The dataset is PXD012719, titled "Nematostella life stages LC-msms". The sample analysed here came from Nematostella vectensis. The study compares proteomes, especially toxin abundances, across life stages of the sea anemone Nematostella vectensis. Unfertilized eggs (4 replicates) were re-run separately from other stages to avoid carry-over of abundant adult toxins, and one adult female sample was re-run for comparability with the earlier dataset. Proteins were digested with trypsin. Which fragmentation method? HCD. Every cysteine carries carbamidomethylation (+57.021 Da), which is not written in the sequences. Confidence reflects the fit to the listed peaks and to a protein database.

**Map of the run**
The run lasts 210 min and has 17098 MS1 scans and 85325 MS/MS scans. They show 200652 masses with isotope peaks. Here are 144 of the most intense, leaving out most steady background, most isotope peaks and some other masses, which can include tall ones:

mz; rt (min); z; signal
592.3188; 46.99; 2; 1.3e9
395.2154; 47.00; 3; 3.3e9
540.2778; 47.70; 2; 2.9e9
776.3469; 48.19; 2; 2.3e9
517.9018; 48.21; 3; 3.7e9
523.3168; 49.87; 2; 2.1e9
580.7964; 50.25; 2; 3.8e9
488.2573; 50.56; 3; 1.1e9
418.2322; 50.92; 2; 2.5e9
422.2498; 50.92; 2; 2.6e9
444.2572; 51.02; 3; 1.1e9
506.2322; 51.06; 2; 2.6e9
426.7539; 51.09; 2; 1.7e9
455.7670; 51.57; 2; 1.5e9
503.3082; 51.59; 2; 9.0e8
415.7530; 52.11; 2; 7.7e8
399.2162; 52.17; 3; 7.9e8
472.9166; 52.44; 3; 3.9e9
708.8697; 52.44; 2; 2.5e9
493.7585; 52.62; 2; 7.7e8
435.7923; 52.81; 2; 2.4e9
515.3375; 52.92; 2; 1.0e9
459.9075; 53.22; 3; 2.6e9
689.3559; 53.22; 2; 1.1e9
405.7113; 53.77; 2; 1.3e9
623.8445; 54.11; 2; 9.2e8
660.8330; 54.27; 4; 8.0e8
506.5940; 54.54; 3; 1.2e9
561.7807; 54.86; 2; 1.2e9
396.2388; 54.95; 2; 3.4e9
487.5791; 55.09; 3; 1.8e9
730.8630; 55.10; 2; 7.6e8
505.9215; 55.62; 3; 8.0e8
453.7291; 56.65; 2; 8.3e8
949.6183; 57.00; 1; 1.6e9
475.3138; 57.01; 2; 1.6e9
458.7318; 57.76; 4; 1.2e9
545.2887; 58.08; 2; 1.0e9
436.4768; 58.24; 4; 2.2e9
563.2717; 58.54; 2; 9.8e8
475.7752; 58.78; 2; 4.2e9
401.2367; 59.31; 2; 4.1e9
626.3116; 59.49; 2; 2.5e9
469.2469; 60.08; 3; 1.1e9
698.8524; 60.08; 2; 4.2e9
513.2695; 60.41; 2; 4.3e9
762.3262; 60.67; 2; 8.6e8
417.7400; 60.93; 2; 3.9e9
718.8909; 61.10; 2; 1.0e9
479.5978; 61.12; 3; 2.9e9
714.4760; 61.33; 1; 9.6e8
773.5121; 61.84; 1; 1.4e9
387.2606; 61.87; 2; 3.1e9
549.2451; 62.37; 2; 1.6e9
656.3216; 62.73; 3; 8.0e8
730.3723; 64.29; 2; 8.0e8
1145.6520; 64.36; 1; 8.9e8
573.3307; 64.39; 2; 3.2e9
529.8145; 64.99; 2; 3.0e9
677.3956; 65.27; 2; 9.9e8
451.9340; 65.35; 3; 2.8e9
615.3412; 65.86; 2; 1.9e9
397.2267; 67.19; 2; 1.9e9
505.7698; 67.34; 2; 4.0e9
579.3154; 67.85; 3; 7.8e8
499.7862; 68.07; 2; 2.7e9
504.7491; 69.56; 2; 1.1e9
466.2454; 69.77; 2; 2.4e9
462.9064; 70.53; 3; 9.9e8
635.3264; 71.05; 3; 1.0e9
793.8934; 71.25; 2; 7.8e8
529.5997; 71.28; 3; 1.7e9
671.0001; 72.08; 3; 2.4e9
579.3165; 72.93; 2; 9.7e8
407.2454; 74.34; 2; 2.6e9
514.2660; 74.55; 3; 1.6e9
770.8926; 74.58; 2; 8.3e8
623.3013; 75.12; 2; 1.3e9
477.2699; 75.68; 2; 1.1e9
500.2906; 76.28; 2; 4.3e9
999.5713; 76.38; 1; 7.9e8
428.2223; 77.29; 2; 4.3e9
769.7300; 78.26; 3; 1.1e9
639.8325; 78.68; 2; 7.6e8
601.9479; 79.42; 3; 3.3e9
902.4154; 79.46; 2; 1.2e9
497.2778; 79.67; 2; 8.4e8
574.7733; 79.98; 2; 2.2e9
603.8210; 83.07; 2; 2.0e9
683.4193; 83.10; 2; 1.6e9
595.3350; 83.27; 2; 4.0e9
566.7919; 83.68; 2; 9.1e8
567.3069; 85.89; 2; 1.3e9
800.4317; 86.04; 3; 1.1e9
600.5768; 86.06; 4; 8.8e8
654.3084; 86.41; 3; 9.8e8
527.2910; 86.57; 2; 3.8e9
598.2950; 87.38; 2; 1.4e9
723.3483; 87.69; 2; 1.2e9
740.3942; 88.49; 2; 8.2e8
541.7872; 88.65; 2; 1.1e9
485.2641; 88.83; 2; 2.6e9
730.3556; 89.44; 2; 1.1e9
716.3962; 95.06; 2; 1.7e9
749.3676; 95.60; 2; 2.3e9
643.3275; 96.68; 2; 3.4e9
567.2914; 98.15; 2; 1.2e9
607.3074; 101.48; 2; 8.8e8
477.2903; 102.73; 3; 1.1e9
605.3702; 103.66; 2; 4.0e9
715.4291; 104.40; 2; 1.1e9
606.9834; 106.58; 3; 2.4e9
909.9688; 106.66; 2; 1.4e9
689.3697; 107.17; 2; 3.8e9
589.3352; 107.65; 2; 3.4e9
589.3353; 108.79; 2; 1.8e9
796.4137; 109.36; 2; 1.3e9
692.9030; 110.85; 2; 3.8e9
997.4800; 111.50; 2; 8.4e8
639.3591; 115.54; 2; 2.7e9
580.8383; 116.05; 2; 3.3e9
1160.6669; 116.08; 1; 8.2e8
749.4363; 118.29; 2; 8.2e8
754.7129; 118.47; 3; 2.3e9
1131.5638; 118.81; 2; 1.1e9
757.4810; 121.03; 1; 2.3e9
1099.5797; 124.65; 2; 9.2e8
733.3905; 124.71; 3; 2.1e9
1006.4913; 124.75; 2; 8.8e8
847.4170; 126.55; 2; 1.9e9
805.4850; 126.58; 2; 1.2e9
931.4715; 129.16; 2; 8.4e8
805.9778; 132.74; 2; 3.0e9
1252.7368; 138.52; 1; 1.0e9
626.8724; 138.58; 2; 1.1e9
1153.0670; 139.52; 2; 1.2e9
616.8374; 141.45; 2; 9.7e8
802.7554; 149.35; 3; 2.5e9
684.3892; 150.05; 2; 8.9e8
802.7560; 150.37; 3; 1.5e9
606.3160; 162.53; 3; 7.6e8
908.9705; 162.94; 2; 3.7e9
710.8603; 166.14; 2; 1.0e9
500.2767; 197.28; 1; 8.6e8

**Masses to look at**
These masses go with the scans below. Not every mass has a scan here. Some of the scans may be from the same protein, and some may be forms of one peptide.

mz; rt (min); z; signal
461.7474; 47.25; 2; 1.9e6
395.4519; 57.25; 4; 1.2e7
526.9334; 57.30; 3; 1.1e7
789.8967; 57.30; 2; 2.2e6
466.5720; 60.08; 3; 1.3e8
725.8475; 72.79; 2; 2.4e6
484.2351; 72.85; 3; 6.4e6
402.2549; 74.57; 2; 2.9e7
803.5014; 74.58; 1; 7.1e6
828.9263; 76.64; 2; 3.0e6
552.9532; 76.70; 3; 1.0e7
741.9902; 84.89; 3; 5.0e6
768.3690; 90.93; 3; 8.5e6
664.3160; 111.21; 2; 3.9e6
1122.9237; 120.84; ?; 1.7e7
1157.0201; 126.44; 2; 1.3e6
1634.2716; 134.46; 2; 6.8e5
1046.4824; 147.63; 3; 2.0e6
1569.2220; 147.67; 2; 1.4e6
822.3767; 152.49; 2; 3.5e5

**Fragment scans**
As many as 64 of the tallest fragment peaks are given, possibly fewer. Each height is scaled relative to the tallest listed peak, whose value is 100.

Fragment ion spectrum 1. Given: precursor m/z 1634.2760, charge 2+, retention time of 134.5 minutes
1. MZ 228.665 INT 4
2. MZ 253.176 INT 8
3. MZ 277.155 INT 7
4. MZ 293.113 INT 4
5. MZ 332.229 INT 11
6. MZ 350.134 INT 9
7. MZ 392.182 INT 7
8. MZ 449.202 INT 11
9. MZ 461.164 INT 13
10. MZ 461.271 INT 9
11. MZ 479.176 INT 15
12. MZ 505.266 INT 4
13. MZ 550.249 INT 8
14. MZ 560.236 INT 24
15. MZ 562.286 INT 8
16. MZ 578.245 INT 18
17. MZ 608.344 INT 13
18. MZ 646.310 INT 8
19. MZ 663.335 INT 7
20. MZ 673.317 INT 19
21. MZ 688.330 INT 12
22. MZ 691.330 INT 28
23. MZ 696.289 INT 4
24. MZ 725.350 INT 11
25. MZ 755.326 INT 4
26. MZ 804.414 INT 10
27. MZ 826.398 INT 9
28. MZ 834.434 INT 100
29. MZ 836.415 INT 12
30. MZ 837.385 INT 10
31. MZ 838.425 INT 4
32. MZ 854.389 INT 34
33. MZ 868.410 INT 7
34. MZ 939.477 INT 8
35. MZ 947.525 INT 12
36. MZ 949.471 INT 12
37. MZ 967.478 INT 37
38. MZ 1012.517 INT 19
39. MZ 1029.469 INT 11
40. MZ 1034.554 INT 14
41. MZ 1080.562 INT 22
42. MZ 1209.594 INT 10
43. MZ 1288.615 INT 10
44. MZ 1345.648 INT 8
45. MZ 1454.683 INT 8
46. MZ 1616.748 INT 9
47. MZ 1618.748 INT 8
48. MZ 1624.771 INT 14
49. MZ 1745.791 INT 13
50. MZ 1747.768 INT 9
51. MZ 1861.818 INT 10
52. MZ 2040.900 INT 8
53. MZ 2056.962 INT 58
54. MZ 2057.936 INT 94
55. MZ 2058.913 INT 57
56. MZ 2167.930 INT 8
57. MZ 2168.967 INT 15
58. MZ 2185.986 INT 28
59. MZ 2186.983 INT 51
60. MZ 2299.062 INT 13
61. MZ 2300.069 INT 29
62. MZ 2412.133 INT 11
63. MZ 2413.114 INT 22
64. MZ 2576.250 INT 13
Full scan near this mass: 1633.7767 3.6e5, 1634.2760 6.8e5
Fragment matches: 332.229 -> y(3)+; 461.271 -> y(4)+; 608.344 -> y(5)+; 834.434 -> y(7)+; 947.525 -> y(8)+; 1034.554 -> y(9)+; 1616.748 -> y(13)+; 1745.791 -> y(14)+; 2056.962 -> y(17)+; 2185.986 -> y(18)+; 2299.062 -> y(19)+; 2412.133 -> y(20)+; 350.134 -> b(3)+; 479.176 -> b(4)+; 578.245 -> b(5)+; 691.330 -> b(6)+; 854.389 -> b(7)+; 967.478 -> b(8)+; 1080.562 -> b(9)+; 1209.594 -> b(10)+; 2168.967 -> y(18)-NH3+; 461.164 -> b(4)-H2O+; 560.236 -> b(5)-H2O+; 673.317 -> b(6)-H2O+; 949.471 -> b(8)-H2O+; 550.249 -> a(5)+; 663.335 -> a(6)+; 826.398 -> a(7)+; 939.477 -> a(8)+; 1624.771 -> prec-NH3++; 277.155 -> LY internal; 293.113 -> YE internal; 392.182 -> YEV internal; 449.202 -> GYEV internal; 505.266 -> YEVL internal; 688.330 -> PEFEGK internal; 2186.983 -> y(18)+ isotope; 2300.069 -> y(19)+ isotope
Rank 1: EGYEVLYLIEPVDEYCMQSLPEFEGKK selected as M+2 0.95
From: Histidine kinase/HSP90-like ATPase domain-containing protein (NEMVEDRAFT_v1g181671, A7RT97)

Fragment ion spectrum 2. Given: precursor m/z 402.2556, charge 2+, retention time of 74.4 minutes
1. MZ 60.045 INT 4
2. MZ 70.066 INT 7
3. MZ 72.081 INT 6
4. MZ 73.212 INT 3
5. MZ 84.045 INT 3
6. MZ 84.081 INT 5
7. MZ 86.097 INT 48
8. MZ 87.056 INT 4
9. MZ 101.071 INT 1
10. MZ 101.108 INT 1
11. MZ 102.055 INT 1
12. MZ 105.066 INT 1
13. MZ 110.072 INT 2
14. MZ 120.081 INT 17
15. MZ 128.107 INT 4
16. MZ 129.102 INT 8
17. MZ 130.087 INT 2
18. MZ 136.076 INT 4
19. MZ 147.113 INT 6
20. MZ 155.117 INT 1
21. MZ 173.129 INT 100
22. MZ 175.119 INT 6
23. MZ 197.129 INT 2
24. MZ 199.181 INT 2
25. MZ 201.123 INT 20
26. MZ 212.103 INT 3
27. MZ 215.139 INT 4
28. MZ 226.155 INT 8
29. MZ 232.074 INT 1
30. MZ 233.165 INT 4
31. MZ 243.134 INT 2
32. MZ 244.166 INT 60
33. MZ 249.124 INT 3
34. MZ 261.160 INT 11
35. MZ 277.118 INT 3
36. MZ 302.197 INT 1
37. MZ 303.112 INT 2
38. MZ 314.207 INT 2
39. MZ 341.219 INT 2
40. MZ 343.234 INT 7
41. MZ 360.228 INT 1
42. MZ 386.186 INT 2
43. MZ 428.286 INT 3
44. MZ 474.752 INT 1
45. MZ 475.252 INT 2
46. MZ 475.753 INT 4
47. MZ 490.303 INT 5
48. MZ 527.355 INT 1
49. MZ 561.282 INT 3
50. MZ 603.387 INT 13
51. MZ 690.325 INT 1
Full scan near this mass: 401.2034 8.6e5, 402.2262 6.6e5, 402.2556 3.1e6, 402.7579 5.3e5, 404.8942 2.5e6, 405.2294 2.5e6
Fragment matches: 147.113 -> y(1)+; 244.166 -> y(2)+; 343.234 -> y(3)+; 490.303 -> y(4)+; 603.387 -> y(5)+; 302.197 -> y(5)++; 201.123 -> b(2)+; 314.207 -> b(3)+; 129.102 -> y(1)-H2O+; 130.087 -> y(1)-NH3+; 226.155 -> y(2)-H2O+; 60.045 -> a(1)+; 173.129 -> a(2)+; 197.129 -> VP internal; 233.165 -> LF-CO internal; 261.160 -> LF internal; 360.228 -> LFV internal; 70.066 -> P immonium; 72.081 -> V immonium; 84.081 -> K-NH3 immonium; 86.097 -> L/I immonium; 101.108 -> K immonium; 120.081 -> F immonium
Rank 1: SILFVPK 0.99
From: Histidine kinase/HSP90-like ATPase domain-containing protein (NEMVEDRAFT_v1g181671, A7RT97)

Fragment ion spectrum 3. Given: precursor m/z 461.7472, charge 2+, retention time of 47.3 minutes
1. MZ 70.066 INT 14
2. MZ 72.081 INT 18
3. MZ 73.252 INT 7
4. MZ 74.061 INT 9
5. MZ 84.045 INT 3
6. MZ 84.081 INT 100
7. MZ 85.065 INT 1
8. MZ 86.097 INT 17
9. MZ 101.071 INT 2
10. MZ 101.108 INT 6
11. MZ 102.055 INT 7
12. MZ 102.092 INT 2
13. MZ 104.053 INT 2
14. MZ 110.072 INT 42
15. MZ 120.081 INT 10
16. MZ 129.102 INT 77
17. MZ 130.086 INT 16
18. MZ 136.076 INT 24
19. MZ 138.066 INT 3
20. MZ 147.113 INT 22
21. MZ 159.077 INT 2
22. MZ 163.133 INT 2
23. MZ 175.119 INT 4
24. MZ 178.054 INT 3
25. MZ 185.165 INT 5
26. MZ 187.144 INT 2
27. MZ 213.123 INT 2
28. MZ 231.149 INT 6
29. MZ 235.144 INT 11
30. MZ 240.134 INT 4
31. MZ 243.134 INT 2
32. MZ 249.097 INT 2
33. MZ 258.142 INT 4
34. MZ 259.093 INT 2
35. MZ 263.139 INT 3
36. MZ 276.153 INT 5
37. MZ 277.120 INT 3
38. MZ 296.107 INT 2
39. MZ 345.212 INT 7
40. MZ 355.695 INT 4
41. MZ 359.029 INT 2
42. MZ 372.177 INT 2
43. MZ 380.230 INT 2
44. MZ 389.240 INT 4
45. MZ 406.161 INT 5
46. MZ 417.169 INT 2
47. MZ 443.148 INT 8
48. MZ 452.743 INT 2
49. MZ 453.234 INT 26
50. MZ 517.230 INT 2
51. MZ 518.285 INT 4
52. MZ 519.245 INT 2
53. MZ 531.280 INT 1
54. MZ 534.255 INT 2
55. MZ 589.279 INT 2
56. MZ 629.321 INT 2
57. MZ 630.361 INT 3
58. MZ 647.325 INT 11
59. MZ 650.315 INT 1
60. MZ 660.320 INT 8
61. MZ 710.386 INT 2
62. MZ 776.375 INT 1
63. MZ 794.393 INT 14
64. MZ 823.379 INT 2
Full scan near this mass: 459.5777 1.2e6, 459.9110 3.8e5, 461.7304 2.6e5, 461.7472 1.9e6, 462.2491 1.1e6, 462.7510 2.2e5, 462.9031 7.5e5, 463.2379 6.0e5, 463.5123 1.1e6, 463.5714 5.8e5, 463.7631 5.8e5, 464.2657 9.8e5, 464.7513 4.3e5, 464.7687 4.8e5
Fragment matches: 147.113 -> y(1)+; 276.153 -> y(2)+; 389.240 -> y(3)+; 518.285 -> y(4)+; 647.325 -> y(5)+; 794.393 -> y(6)+; 534.255 -> b(4)+; 776.375 -> b(6)+; 129.102 -> y(1)-H2O+; 130.086 -> y(1)-NH3+; 258.142 -> y(2)-H2O+; 517.230 -> b(4)-NH3+; 101.108 -> a(1)+; 452.743 -> prec-H2O++; 453.234 -> prec-NH3++; 372.177 -> EEL internal; 406.161 -> FEE internal; 519.245 -> FEEL internal; 84.045 -> E-H2O immonium; 84.081 -> K-NH3 immonium; 86.097 -> L/I immonium; 102.055 -> E immonium; 120.081 -> F immonium
Rank 1: KFEELEK 0.99
From: Histidine kinase/HSP90-like ATPase domain-containing protein (NEMVEDRAFT_v1g181671, A7RT97)
Further peaks fit a co-eluting peptide: VYAEDPTK (2+), giving 263.139 -> b(2)+; 345.212 -> y(3)+; 589.279 -> y(5)+; 660.320 -> y(6)+; 823.379 -> y(7)+

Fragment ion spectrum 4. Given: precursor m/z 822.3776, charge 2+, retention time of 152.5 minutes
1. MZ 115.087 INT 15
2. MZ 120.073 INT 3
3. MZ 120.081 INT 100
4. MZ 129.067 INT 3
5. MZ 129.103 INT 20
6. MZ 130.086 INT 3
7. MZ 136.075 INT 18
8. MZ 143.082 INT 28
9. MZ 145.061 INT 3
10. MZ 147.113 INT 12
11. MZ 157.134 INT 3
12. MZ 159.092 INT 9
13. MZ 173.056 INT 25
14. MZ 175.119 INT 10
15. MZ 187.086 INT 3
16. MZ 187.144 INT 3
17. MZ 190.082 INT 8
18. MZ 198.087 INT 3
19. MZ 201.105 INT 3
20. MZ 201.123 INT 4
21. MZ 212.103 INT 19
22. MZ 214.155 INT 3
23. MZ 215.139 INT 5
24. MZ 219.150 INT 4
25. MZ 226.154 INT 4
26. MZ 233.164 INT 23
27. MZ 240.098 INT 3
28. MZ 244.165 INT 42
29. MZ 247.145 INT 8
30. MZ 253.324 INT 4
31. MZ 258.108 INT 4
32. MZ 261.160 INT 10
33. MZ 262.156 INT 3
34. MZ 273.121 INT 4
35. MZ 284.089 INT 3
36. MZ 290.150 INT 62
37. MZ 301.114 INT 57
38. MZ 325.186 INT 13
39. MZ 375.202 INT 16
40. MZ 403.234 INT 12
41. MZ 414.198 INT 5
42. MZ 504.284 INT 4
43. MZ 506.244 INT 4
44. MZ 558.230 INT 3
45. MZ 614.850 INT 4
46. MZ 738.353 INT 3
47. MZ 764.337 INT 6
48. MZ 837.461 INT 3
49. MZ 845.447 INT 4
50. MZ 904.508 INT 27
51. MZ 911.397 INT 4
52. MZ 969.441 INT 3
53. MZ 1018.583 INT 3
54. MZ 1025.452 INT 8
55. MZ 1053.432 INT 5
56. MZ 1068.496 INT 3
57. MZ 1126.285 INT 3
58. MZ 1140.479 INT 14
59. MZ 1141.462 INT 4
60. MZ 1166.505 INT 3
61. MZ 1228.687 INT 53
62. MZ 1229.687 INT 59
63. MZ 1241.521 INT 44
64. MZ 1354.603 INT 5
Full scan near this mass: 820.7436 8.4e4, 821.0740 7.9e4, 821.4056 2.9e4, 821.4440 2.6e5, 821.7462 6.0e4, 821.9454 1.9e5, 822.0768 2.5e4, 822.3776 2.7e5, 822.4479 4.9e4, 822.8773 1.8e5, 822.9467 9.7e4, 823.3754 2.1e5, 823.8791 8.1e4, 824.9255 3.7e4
Fragment matches: 147.113 -> y(1)+; 244.165 -> y(2)+; 375.202 -> y(3)+; 506.244 -> y(4)+; 764.337 -> y(6)+; 911.397 -> y(7)+; 1025.452 -> y(8)+; 1140.479 -> y(9)+; 1241.521 -> y(10)+; 1354.603 -> y(11)+; 143.082 -> b(1)+; 290.150 -> b(2)+; 403.234 -> b(3)+; 504.284 -> b(4)+; 129.103 -> y(1)-H2O+; 130.086 -> y(1)-NH3+; 226.154 -> y(2)-H2O+; 115.087 -> a(1)+; 262.156 -> a(2)+; 187.144 -> IT-CO internal; 215.139 -> IT internal; 233.164 -> FI-CO internal; 261.160 -> FI internal; 120.081 -> F immonium
Rank 1: (+43.01)-VFITDNFEEMMPK 0.85 or none of these 0.15
From: Histidine kinase/HSP90-like ATPase domain-containing protein (NEMVEDRAFT_v1g181671, A7RT97)

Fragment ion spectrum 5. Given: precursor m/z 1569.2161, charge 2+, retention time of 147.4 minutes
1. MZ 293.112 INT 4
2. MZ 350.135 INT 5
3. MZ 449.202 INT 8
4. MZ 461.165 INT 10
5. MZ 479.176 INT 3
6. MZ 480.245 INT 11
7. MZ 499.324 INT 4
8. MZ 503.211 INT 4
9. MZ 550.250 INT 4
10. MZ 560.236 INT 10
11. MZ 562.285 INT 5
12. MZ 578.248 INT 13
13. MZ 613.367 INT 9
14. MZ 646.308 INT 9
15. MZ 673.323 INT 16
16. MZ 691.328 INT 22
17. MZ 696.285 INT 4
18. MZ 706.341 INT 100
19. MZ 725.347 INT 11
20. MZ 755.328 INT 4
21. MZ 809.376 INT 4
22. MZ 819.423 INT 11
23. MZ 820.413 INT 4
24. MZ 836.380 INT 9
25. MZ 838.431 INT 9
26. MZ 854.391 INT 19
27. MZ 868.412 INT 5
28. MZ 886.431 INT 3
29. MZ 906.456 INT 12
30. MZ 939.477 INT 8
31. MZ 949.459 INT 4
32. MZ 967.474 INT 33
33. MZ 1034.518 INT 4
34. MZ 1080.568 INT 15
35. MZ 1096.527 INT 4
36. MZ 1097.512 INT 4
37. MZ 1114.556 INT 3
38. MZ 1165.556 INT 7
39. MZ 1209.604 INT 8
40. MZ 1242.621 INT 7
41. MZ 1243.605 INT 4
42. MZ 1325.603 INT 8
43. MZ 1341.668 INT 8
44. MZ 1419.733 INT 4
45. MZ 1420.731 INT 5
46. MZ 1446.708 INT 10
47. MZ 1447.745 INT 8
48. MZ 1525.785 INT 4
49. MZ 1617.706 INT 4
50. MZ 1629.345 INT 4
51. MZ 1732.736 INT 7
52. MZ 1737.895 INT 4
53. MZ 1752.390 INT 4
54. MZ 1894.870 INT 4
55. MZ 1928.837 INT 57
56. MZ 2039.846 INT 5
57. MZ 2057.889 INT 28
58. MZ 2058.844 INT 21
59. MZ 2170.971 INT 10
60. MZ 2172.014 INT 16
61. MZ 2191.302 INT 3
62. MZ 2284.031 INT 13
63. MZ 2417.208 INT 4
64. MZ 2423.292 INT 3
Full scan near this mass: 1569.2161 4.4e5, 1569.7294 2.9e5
Fragment matches: 480.245 -> y(4)+; 706.341 -> y(6)+; 819.423 -> y(7)+; 906.456 -> y(8)+; 1034.518 -> y(9)+; 1165.556 -> y(10)+; 1325.603 -> y(11)+; 1617.706 -> y(13)+; 1732.736 -> y(14)+; 1928.837 -> y(16)+; 2057.889 -> y(17)+; 2170.971 -> y(18)+; 2284.031 -> y(19)+; 350.135 -> b(3)+; 479.176 -> b(4)+; 578.248 -> b(5)+; 691.328 -> b(6)+; 854.391 -> b(7)+; 967.474 -> b(8)+; 1080.568 -> b(9)+; 1209.604 -> b(10)+; 2039.846 -> y(17)-H2O+; 461.165 -> b(4)-H2O+; 560.236 -> b(5)-H2O+; 673.323 -> b(6)-H2O+; 836.380 -> b(7)-H2O+; 949.459 -> b(8)-H2O+; 550.250 -> a(5)+; 939.477 -> a(8)+; 293.112 -> YE internal; 449.202 -> GYEV internal; 503.211 -> PEFE internal
Rank 1: EGYEVLYLIEPVDEYCMQSLPEFEGK 0.99
From: Histidine kinase/HSP90-like ATPase domain-containing protein (NEMVEDRAFT_v1g181671, A7RT97)

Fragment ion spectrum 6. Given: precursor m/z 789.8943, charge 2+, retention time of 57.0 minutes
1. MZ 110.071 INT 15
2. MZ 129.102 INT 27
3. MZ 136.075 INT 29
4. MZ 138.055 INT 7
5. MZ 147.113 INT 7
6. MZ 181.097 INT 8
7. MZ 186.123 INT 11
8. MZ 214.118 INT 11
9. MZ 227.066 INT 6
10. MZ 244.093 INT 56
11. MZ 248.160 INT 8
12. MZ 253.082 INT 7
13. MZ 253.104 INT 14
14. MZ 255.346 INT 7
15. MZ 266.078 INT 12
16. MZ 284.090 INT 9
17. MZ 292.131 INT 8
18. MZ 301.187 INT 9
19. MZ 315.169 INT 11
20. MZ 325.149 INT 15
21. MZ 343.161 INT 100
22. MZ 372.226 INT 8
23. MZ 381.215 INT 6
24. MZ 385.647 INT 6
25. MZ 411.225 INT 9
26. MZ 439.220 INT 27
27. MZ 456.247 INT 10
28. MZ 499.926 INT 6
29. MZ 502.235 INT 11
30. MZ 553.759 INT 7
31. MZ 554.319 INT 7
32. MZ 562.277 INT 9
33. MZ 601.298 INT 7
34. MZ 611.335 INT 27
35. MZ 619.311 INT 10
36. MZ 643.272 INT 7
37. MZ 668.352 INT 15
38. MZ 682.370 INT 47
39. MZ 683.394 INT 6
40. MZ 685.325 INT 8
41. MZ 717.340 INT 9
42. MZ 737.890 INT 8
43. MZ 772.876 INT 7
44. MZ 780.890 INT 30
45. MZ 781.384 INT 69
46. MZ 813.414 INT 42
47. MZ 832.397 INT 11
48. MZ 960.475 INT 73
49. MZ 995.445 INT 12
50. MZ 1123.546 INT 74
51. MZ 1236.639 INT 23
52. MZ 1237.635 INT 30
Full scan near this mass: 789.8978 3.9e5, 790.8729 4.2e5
Fragment matches: 147.113 -> y(1)+; 554.319 -> y(4)+; 611.335 -> y(5)+; 682.370 -> y(6)+; 813.414 -> y(7)+; 960.475 -> y(8)+; 1123.546 -> y(9)+; 562.277 -> y(9)++; 1236.639 -> y(10)+; 668.352 -> y(11)++; 244.093 -> b(2)+; 343.161 -> b(3)+; 456.247 -> b(4)+; 619.311 -> b(5)+; 129.102 -> y(1)-H2O+; 553.759 -> y(9)-NH3++; 717.340 -> y(12)-NH3++; 227.066 -> b(2)-NH3+; 325.149 -> b(3)-H2O+; 439.220 -> b(4)-NH3+; 601.298 -> b(5)-H2O+; 315.169 -> a(3)+; 780.890 -> prec-H2O++; 781.384 -> prec-NH3++; 110.071 -> H immonium; 136.075 -> Y immonium; 1237.635 -> y(10)+ isotope
Rank 1: QDVIYFMAGHNRK 0.99
From: Histidine kinase/HSP90-like ATPase domain-containing protein (NEMVEDRAFT_v1g181671, A7RT97)

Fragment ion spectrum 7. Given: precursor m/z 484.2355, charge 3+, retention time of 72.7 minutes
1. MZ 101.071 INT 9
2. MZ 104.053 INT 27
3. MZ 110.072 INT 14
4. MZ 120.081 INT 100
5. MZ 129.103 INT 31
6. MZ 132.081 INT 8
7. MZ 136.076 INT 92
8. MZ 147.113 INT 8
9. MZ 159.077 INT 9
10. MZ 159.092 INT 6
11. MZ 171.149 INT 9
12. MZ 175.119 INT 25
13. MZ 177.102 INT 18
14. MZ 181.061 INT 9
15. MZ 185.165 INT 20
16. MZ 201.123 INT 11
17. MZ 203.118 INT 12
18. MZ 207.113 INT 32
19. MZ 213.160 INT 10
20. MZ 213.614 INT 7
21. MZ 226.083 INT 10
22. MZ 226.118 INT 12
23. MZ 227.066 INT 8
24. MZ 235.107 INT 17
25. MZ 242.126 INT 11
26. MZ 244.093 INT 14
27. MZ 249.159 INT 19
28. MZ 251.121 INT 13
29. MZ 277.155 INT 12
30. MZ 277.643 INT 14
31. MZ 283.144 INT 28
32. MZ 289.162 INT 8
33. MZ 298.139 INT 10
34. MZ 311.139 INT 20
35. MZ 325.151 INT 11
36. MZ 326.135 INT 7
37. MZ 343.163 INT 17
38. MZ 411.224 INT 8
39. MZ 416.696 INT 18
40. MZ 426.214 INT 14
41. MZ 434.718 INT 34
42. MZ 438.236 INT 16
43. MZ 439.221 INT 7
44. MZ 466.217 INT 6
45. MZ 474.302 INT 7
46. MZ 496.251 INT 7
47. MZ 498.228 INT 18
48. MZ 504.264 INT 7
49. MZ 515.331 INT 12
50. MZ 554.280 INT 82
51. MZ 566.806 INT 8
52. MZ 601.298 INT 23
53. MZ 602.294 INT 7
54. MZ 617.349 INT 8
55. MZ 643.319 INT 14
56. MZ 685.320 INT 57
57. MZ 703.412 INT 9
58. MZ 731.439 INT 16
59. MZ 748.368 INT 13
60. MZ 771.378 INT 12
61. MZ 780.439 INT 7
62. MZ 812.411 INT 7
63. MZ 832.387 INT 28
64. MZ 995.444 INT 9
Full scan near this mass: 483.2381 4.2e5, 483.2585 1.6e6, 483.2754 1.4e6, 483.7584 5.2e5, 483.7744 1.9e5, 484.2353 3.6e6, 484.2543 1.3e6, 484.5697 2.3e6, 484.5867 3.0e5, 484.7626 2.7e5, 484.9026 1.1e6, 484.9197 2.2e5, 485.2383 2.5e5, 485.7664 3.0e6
Relative to scan 6, the neutral mass is about 128.09 Da lighter. Shared peaks include that scan's b(2)+ and b(3)+. Moved by the same mass, divided by the ion's charge: that scan's y(6)+ to 554.280 (y(5)+ here), y(7)+ to 685.320 (y(6)+ here), y(8)+ to 832.387 (y(7)+ here), y(9)+ to 995.444 (y(8)+ here), y(9)++ to 498.228 (y(8)++ here).
Fragment matches: 175.119 -> y(1)+; 289.162 -> y(2)+; 213.614 -> y(3)++; 242.126 -> y(4)++; 554.280 -> y(5)+; 277.643 -> y(5)++; 685.320 -> y(6)+; 832.387 -> y(7)+; 416.696 -> y(7)++; 995.444 -> y(8)+; 498.228 -> y(8)++; 244.093 -> b(2)+; 343.163 -> b(3)+; 466.217 -> y(4)-NH3+; 226.083 -> b(2)-H2O+; 227.066 -> b(2)-NH3+; 325.151 -> b(3)-H2O+; 326.135 -> b(3)-NH3+; 438.236 -> b(4)-H2O+; 439.221 -> b(4)-NH3+; 601.298 -> b(5)-H2O+; 748.368 -> b(6)-H2O+; 101.071 -> a(1)+; 185.165 -> VI-CO internal; 213.160 -> VI internal; 249.159 -> IY-CO internal; 277.155 -> IY internal; 283.144 -> YF-CO internal; 311.139 -> YF internal; 104.053 -> M immonium; 110.072 -> H immonium; 120.081 -> F immonium; 136.076 -> Y immonium
Rank 1: QDVIYFMAGHNR 0.99
From: Histidine kinase/HSP90-like ATPase domain-containing protein (NEMVEDRAFT_v1g181671, A7RT97)

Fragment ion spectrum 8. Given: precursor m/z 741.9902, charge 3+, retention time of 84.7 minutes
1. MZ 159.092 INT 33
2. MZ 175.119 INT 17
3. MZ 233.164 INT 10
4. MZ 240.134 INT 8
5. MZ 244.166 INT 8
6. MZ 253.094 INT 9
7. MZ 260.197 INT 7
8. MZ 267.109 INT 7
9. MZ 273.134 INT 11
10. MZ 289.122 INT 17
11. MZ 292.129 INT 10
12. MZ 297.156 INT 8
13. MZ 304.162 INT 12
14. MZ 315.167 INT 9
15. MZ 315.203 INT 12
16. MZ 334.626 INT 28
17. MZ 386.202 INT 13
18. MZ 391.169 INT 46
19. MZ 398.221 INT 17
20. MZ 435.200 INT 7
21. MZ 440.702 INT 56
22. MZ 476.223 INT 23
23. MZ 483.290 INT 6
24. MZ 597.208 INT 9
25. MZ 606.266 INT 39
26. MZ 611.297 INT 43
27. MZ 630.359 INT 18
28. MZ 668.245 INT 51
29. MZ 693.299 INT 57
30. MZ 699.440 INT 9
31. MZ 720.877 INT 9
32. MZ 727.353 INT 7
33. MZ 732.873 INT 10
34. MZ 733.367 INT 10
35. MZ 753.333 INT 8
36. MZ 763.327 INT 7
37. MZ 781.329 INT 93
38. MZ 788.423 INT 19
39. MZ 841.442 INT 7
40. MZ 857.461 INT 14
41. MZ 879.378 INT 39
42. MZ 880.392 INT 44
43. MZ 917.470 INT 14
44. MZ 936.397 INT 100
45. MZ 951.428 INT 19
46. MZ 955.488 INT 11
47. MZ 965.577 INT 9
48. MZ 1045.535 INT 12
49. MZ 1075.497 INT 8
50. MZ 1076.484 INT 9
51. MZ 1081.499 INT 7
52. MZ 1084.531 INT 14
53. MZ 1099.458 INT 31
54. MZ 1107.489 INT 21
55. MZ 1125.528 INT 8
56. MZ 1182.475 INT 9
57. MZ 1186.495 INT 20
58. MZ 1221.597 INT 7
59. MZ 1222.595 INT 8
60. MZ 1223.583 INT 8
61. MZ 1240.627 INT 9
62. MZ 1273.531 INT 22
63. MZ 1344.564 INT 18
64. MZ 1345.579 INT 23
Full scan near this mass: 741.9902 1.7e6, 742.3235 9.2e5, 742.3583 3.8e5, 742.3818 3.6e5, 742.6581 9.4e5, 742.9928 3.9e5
Fragment matches: 175.119 -> y(1)+; 304.162 -> y(2)+; 435.200 -> y(3)+; 606.266 -> y(5)+; 693.299 -> y(6)+; 879.378 -> y(7)+; 936.397 -> y(8)+; 1099.458 -> y(9)+; 1186.495 -> y(10)+; 1273.531 -> y(11)+; 1344.564 -> y(12)+; 253.094 -> b(2)+; 597.208 -> b(5)+; 668.245 -> b(6)+; 334.626 -> b(6)++; 781.329 -> b(7)+; 391.169 -> b(7)++; 880.392 -> b(8)+; 440.702 -> b(8)++; 951.428 -> b(9)+; 476.223 -> b(9)++; 1345.579 -> b(13)+; 763.327 -> b(7)-H2O+; 1107.489 -> b(11)-H2O+; 753.333 -> a(7)+; 159.092 -> W immonium
Rank 1: HDSPCALVASSYGWSGNMER 0.99
From: Histidine kinase/HSP90-like ATPase domain-containing protein (NEMVEDRAFT_v1g181671, A7RT97)

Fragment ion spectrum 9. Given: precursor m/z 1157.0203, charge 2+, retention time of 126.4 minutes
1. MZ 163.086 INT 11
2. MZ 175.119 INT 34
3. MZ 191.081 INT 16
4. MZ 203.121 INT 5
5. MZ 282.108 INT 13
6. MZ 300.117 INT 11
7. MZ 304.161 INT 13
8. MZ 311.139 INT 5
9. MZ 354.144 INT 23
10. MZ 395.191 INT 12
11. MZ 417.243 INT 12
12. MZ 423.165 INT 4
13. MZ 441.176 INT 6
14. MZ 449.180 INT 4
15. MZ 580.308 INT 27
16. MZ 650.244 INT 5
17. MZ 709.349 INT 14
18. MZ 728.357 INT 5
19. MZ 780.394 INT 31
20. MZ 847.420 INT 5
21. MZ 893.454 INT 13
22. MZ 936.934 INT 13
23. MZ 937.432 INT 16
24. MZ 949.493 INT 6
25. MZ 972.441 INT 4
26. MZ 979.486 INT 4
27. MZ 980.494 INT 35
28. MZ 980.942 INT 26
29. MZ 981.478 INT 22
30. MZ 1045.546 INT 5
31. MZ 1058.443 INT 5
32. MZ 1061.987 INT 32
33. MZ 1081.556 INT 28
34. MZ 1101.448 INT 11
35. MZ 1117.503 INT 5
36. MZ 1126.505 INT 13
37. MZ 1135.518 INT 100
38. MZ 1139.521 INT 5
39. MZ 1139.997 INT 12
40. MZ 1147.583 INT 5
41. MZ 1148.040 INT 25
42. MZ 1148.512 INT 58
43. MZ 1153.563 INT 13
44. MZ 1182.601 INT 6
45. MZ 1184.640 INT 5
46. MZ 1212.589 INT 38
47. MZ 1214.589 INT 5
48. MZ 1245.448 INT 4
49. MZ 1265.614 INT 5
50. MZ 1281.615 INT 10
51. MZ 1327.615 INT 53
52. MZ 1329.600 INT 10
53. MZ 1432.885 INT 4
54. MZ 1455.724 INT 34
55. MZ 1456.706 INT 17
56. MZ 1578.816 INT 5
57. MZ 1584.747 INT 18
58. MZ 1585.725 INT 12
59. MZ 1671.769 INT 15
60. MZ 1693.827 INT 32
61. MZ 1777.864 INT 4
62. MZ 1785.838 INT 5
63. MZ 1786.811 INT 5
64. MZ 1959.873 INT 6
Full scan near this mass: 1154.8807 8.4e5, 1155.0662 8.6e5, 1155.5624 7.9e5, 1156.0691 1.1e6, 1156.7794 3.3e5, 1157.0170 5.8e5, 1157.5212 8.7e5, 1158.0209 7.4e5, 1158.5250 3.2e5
Fragment matches: 175.119 -> y(1)+; 304.161 -> y(2)+; 417.243 -> y(3)+; 580.308 -> y(4)+; 709.349 -> y(5)+; 780.394 -> y(6)+; 980.494 -> y(8)+; 1081.556 -> y(9)+; 1212.589 -> y(10)+; 1327.615 -> y(11)+; 1455.724 -> y(12)+; 728.357 -> y(12)++; 1584.747 -> y(13)+; 1671.769 -> y(14)+; 1785.838 -> y(15)+; 936.934 -> y(16)++; 1959.873 -> y(17)+; 1061.987 -> y(18)++; 191.081 -> b(1)+; 354.144 -> b(2)+; 441.176 -> b(3)+; 1101.448 -> b(9)+; 423.165 -> b(3)-H2O+; 163.086 -> a(1)+; 1148.512 -> prec-NH3++; 937.432 -> y(16)++ isotope
Rank 1: (+43.01)-FYSSNSEKDMTSLAEYIER 0.90
From: Histidine kinase/HSP90-like ATPase domain-containing protein (NEMVEDRAFT_v1g181671, A7RT97)

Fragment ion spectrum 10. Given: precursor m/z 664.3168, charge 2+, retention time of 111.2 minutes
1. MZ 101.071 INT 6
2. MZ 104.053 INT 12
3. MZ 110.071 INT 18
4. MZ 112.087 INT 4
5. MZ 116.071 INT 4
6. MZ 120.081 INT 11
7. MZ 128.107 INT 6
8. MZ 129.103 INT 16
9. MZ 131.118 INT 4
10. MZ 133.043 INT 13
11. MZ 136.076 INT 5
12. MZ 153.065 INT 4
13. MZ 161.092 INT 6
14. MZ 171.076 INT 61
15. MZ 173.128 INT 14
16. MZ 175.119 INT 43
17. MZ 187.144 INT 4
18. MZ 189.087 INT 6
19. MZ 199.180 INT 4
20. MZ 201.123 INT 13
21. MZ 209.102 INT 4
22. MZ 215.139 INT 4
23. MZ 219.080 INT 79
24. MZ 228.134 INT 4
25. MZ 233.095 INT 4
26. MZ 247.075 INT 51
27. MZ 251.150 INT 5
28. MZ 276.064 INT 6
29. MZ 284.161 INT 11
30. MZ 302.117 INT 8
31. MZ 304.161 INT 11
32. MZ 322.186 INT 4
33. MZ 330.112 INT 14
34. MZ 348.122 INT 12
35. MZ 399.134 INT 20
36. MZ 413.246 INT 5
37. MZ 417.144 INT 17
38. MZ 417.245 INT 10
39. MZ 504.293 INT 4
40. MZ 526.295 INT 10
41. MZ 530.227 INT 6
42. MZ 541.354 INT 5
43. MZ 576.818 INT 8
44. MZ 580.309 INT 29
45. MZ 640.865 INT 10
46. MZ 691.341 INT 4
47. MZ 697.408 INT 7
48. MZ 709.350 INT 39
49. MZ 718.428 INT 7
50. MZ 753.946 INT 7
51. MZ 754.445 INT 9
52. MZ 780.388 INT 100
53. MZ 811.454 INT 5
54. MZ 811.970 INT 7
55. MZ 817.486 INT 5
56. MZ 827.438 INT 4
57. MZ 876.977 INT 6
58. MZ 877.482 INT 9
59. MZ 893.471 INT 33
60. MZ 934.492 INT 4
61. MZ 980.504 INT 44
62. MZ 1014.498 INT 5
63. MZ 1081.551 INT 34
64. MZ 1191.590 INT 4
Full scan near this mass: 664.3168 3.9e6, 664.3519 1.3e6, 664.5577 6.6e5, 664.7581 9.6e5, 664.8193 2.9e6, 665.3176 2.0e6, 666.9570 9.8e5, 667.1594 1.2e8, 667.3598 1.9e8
Relative to scan 9, this peptide measures about 985.41 Da lighter. Recurring here: that scan's y(1)+, y(2)+, y(3)+, y(4)+, y(5)+, y(6)+, y(8)+ and y(9)+.
Fragment matches: 175.119 -> y(1)+; 304.161 -> y(2)+; 417.245 -> y(3)+; 580.309 -> y(4)+; 709.350 -> y(5)+; 780.388 -> y(6)+; 893.471 -> y(7)+; 980.504 -> y(8)+; 1081.551 -> y(9)+; 247.075 -> b(2)+; 348.122 -> b(3)+; 691.341 -> y(5)-H2O+; 330.112 -> b(3)-H2O+; 417.144 -> b(4)-H2O+; 530.227 -> b(5)-H2O+; 219.080 -> a(2)+; 161.092 -> TS-CO internal; 171.076 -> TS-H2O internal; 173.128 -> SL-CO internal; 189.087 -> TS internal; 201.123 -> SL internal; 233.095 -> MT internal; 104.053 -> M immonium; 112.087 -> R-NH3 immonium; 136.076 -> Y immonium
Rank 1: DMTSLAEYIER 0.99
From: Histidine kinase/HSP90-like ATPase domain-containing protein (NEMVEDRAFT_v1g181671, A7RT97)

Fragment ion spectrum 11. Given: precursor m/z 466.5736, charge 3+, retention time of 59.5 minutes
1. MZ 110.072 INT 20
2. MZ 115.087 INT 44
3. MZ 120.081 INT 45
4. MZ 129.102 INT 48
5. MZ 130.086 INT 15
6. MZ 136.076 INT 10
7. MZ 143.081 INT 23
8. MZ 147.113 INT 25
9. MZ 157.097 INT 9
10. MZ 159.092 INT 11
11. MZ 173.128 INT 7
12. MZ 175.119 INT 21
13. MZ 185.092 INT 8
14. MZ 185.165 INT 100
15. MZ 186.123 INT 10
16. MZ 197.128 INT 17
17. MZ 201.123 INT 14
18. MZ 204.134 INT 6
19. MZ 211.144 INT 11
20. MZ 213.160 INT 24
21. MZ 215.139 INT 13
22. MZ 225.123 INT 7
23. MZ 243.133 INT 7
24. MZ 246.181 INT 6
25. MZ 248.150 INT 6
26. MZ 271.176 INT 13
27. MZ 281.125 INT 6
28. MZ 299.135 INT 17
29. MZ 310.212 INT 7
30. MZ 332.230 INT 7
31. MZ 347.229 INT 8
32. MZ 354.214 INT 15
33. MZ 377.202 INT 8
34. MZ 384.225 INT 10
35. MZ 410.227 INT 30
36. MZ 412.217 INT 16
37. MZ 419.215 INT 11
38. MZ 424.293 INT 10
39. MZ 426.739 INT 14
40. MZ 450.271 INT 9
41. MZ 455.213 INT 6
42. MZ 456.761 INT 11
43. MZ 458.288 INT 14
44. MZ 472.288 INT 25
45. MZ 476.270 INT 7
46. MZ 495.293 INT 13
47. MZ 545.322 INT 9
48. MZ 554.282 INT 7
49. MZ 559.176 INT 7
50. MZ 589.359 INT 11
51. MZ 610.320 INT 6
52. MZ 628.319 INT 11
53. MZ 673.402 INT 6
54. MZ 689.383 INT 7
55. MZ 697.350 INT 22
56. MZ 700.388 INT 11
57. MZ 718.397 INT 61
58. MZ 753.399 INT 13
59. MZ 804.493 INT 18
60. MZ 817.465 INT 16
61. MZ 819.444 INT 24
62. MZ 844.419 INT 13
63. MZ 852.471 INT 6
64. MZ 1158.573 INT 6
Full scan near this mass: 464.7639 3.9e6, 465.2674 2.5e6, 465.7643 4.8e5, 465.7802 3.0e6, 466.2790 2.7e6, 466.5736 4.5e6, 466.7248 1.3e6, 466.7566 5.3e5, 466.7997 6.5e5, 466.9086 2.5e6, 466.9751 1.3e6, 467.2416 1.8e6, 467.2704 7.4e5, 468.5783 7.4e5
Fragment matches: 147.113 -> y(1)+; 332.230 -> y(3)+; 495.293 -> y(4)+; 248.150 -> y(4)++; 610.320 -> y(5)+; 697.350 -> y(6)+; 844.419 -> y(7)+; 1158.573 -> y(10)+; 628.319 -> y(11)++; 419.215 -> y(11)+++; 143.081 -> b(2)+; 129.102 -> y(1)-H2O+; 130.086 -> y(1)-NH3+; 115.087 -> a(2)+; 281.125 -> PSN-H2O internal; 299.135 -> PSN internal; 412.217 -> PSNL internal; 120.081 -> F immonium; 136.076 -> Y immonium
Rank 1: AAPSNLFSDYGKK 0.98
From: Histidine kinase/HSP90-like ATPase domain-containing protein (NEMVEDRAFT_v1g181671, A7RT97)

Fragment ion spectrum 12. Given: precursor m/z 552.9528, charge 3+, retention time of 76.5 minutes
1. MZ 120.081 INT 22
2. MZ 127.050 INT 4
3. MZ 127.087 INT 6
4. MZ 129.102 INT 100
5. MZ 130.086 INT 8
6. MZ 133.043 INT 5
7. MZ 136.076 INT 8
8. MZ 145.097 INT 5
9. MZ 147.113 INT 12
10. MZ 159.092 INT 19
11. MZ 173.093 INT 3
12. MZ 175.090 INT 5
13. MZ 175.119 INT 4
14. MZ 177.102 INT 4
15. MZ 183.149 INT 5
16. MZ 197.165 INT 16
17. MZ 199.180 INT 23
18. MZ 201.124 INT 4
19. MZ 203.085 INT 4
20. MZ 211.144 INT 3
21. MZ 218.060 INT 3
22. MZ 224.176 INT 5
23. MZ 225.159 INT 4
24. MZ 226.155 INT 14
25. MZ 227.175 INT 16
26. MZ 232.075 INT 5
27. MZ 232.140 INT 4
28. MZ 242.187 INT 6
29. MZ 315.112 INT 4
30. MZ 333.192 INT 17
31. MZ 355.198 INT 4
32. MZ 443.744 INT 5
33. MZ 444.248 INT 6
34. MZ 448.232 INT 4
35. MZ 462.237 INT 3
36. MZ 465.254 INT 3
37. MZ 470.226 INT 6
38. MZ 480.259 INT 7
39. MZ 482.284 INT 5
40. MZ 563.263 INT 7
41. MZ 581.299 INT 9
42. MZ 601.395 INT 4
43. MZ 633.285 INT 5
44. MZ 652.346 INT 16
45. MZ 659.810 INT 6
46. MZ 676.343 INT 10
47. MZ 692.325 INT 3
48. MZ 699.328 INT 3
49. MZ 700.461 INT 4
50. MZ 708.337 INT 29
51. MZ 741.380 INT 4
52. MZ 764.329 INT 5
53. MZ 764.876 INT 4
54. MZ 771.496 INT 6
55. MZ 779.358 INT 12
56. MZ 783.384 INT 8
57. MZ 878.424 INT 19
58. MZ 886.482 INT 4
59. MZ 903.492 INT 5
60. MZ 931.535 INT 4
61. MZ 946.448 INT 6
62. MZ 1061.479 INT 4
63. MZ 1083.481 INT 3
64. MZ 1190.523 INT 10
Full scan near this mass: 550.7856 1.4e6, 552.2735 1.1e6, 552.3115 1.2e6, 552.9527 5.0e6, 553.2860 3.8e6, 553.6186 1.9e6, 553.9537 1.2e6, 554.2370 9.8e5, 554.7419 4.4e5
Fragment matches: 147.113 -> y(1)+; 333.192 -> y(2)+; 480.259 -> y(3)+; 652.346 -> y(5)+; 783.384 -> y(6)+; 946.448 -> y(7)+; 1061.479 -> y(8)+; 1190.523 -> y(9)+; 659.810 -> y(10)++; 708.337 -> y(11)++; 764.876 -> y(12)++; 242.187 -> b(2)+; 129.102 -> y(1)-H2O+; 130.086 -> y(1)-NH3+; 699.328 -> y(11)-H2O++; 224.176 -> b(2)-H2O+; 225.159 -> b(2)-NH3+; 355.198 -> PKE internal; 470.226 -> PKED internal; 633.285 -> PKEDY internal; 764.329 -> PKEDYM internal; 120.081 -> F immonium; 136.076 -> Y immonium; 159.092 -> W immonium
Rank 1: KIPKEDYMATFWK 0.99
From: Histidine kinase/HSP90-like ATPase domain-containing protein (NEMVEDRAFT_v1g181671, A7RT97)

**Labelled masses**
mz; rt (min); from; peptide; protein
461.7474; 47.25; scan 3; KFEELEK; Histidine kinase/HSP90-like ATPase domain-containing protein (A7RT97)
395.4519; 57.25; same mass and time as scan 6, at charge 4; QDVIYFMAGHNRK; Histidine kinase/HSP90-like ATPase domain-containing protein (A7RT97)
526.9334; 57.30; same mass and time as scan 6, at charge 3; QDVIYFMAGHNRK; Histidine kinase/HSP90-like ATPase domain-containing protein (A7RT97)
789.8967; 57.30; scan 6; QDVIYFMAGHNRK; Histidine kinase/HSP90-like ATPase domain-containing protein (A7RT97)
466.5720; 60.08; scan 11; AAPSNLFSDYGKK; Histidine kinase/HSP90-like ATPase domain-containing protein (A7RT97)
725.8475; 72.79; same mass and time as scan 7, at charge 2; QDVIYFMAGHNR; Histidine kinase/HSP90-like ATPase domain-containing protein (A7RT97)
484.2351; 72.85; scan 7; QDVIYFMAGHNR; Histidine kinase/HSP90-like ATPase domain-containing protein (A7RT97)
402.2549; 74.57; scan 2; SILFVPK; Histidine kinase/HSP90-like ATPase domain-containing protein (A7RT97)
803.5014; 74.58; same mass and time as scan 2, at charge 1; SILFVPK; Histidine kinase/HSP90-like ATPase domain-containing protein (A7RT97)
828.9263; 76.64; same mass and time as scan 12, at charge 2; KIPKEDYMATFWK; Histidine kinase/HSP90-like ATPase domain-containing protein (A7RT97)
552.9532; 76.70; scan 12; KIPKEDYMATFWK; Histidine kinase/HSP90-like ATPase domain-containing protein (A7RT97)
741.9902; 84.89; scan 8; HDSPCALVASSYGWSGNMER; Histidine kinase/HSP90-like ATPase domain-containing protein (A7RT97)
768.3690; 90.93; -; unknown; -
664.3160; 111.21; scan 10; DMTSLAEYIER; Histidine kinase/HSP90-like ATPase domain-containing protein (A7RT97)
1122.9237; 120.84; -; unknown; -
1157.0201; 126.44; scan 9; (+43.01)-FYSSNSEKDMTSLAEYIER; Histidine kinase/HSP90-like ATPase domain-containing protein (A7RT97)
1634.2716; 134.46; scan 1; EGYEVLYLIEPVDEYCMQSLPEFEGKK selected as M+2; Histidine kinase/HSP90-like ATPase domain-containing protein (A7RT97)
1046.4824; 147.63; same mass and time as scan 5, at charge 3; EGYEVLYLIEPVDEYCMQSLPEFEGK; Histidine kinase/HSP90-like ATPase domain-containing protein (A7RT97)
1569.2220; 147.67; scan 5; EGYEVLYLIEPVDEYCMQSLPEFEGK; Histidine kinase/HSP90-like ATPase domain-containing protein (A7RT97)
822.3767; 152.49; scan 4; (+43.01)-VFITDNFEEMMPK; Histidine kinase/HSP90-like ATPase domain-containing protein (A7RT97)

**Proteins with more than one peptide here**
- Scans 1, 2, 3, 4, 5, 6, 7, 8, 9, 10, 11 and 12: 12 peptides of Histidine kinase/HSP90-like ATPase domain-containing protein (NEMVEDRAFT_v1g181671, A7RT97). These scans cover residues 402-421, 432-444, 490-502, 528-546, 551-563, 577-603, 624-630 and 658-677 of its 847 residues.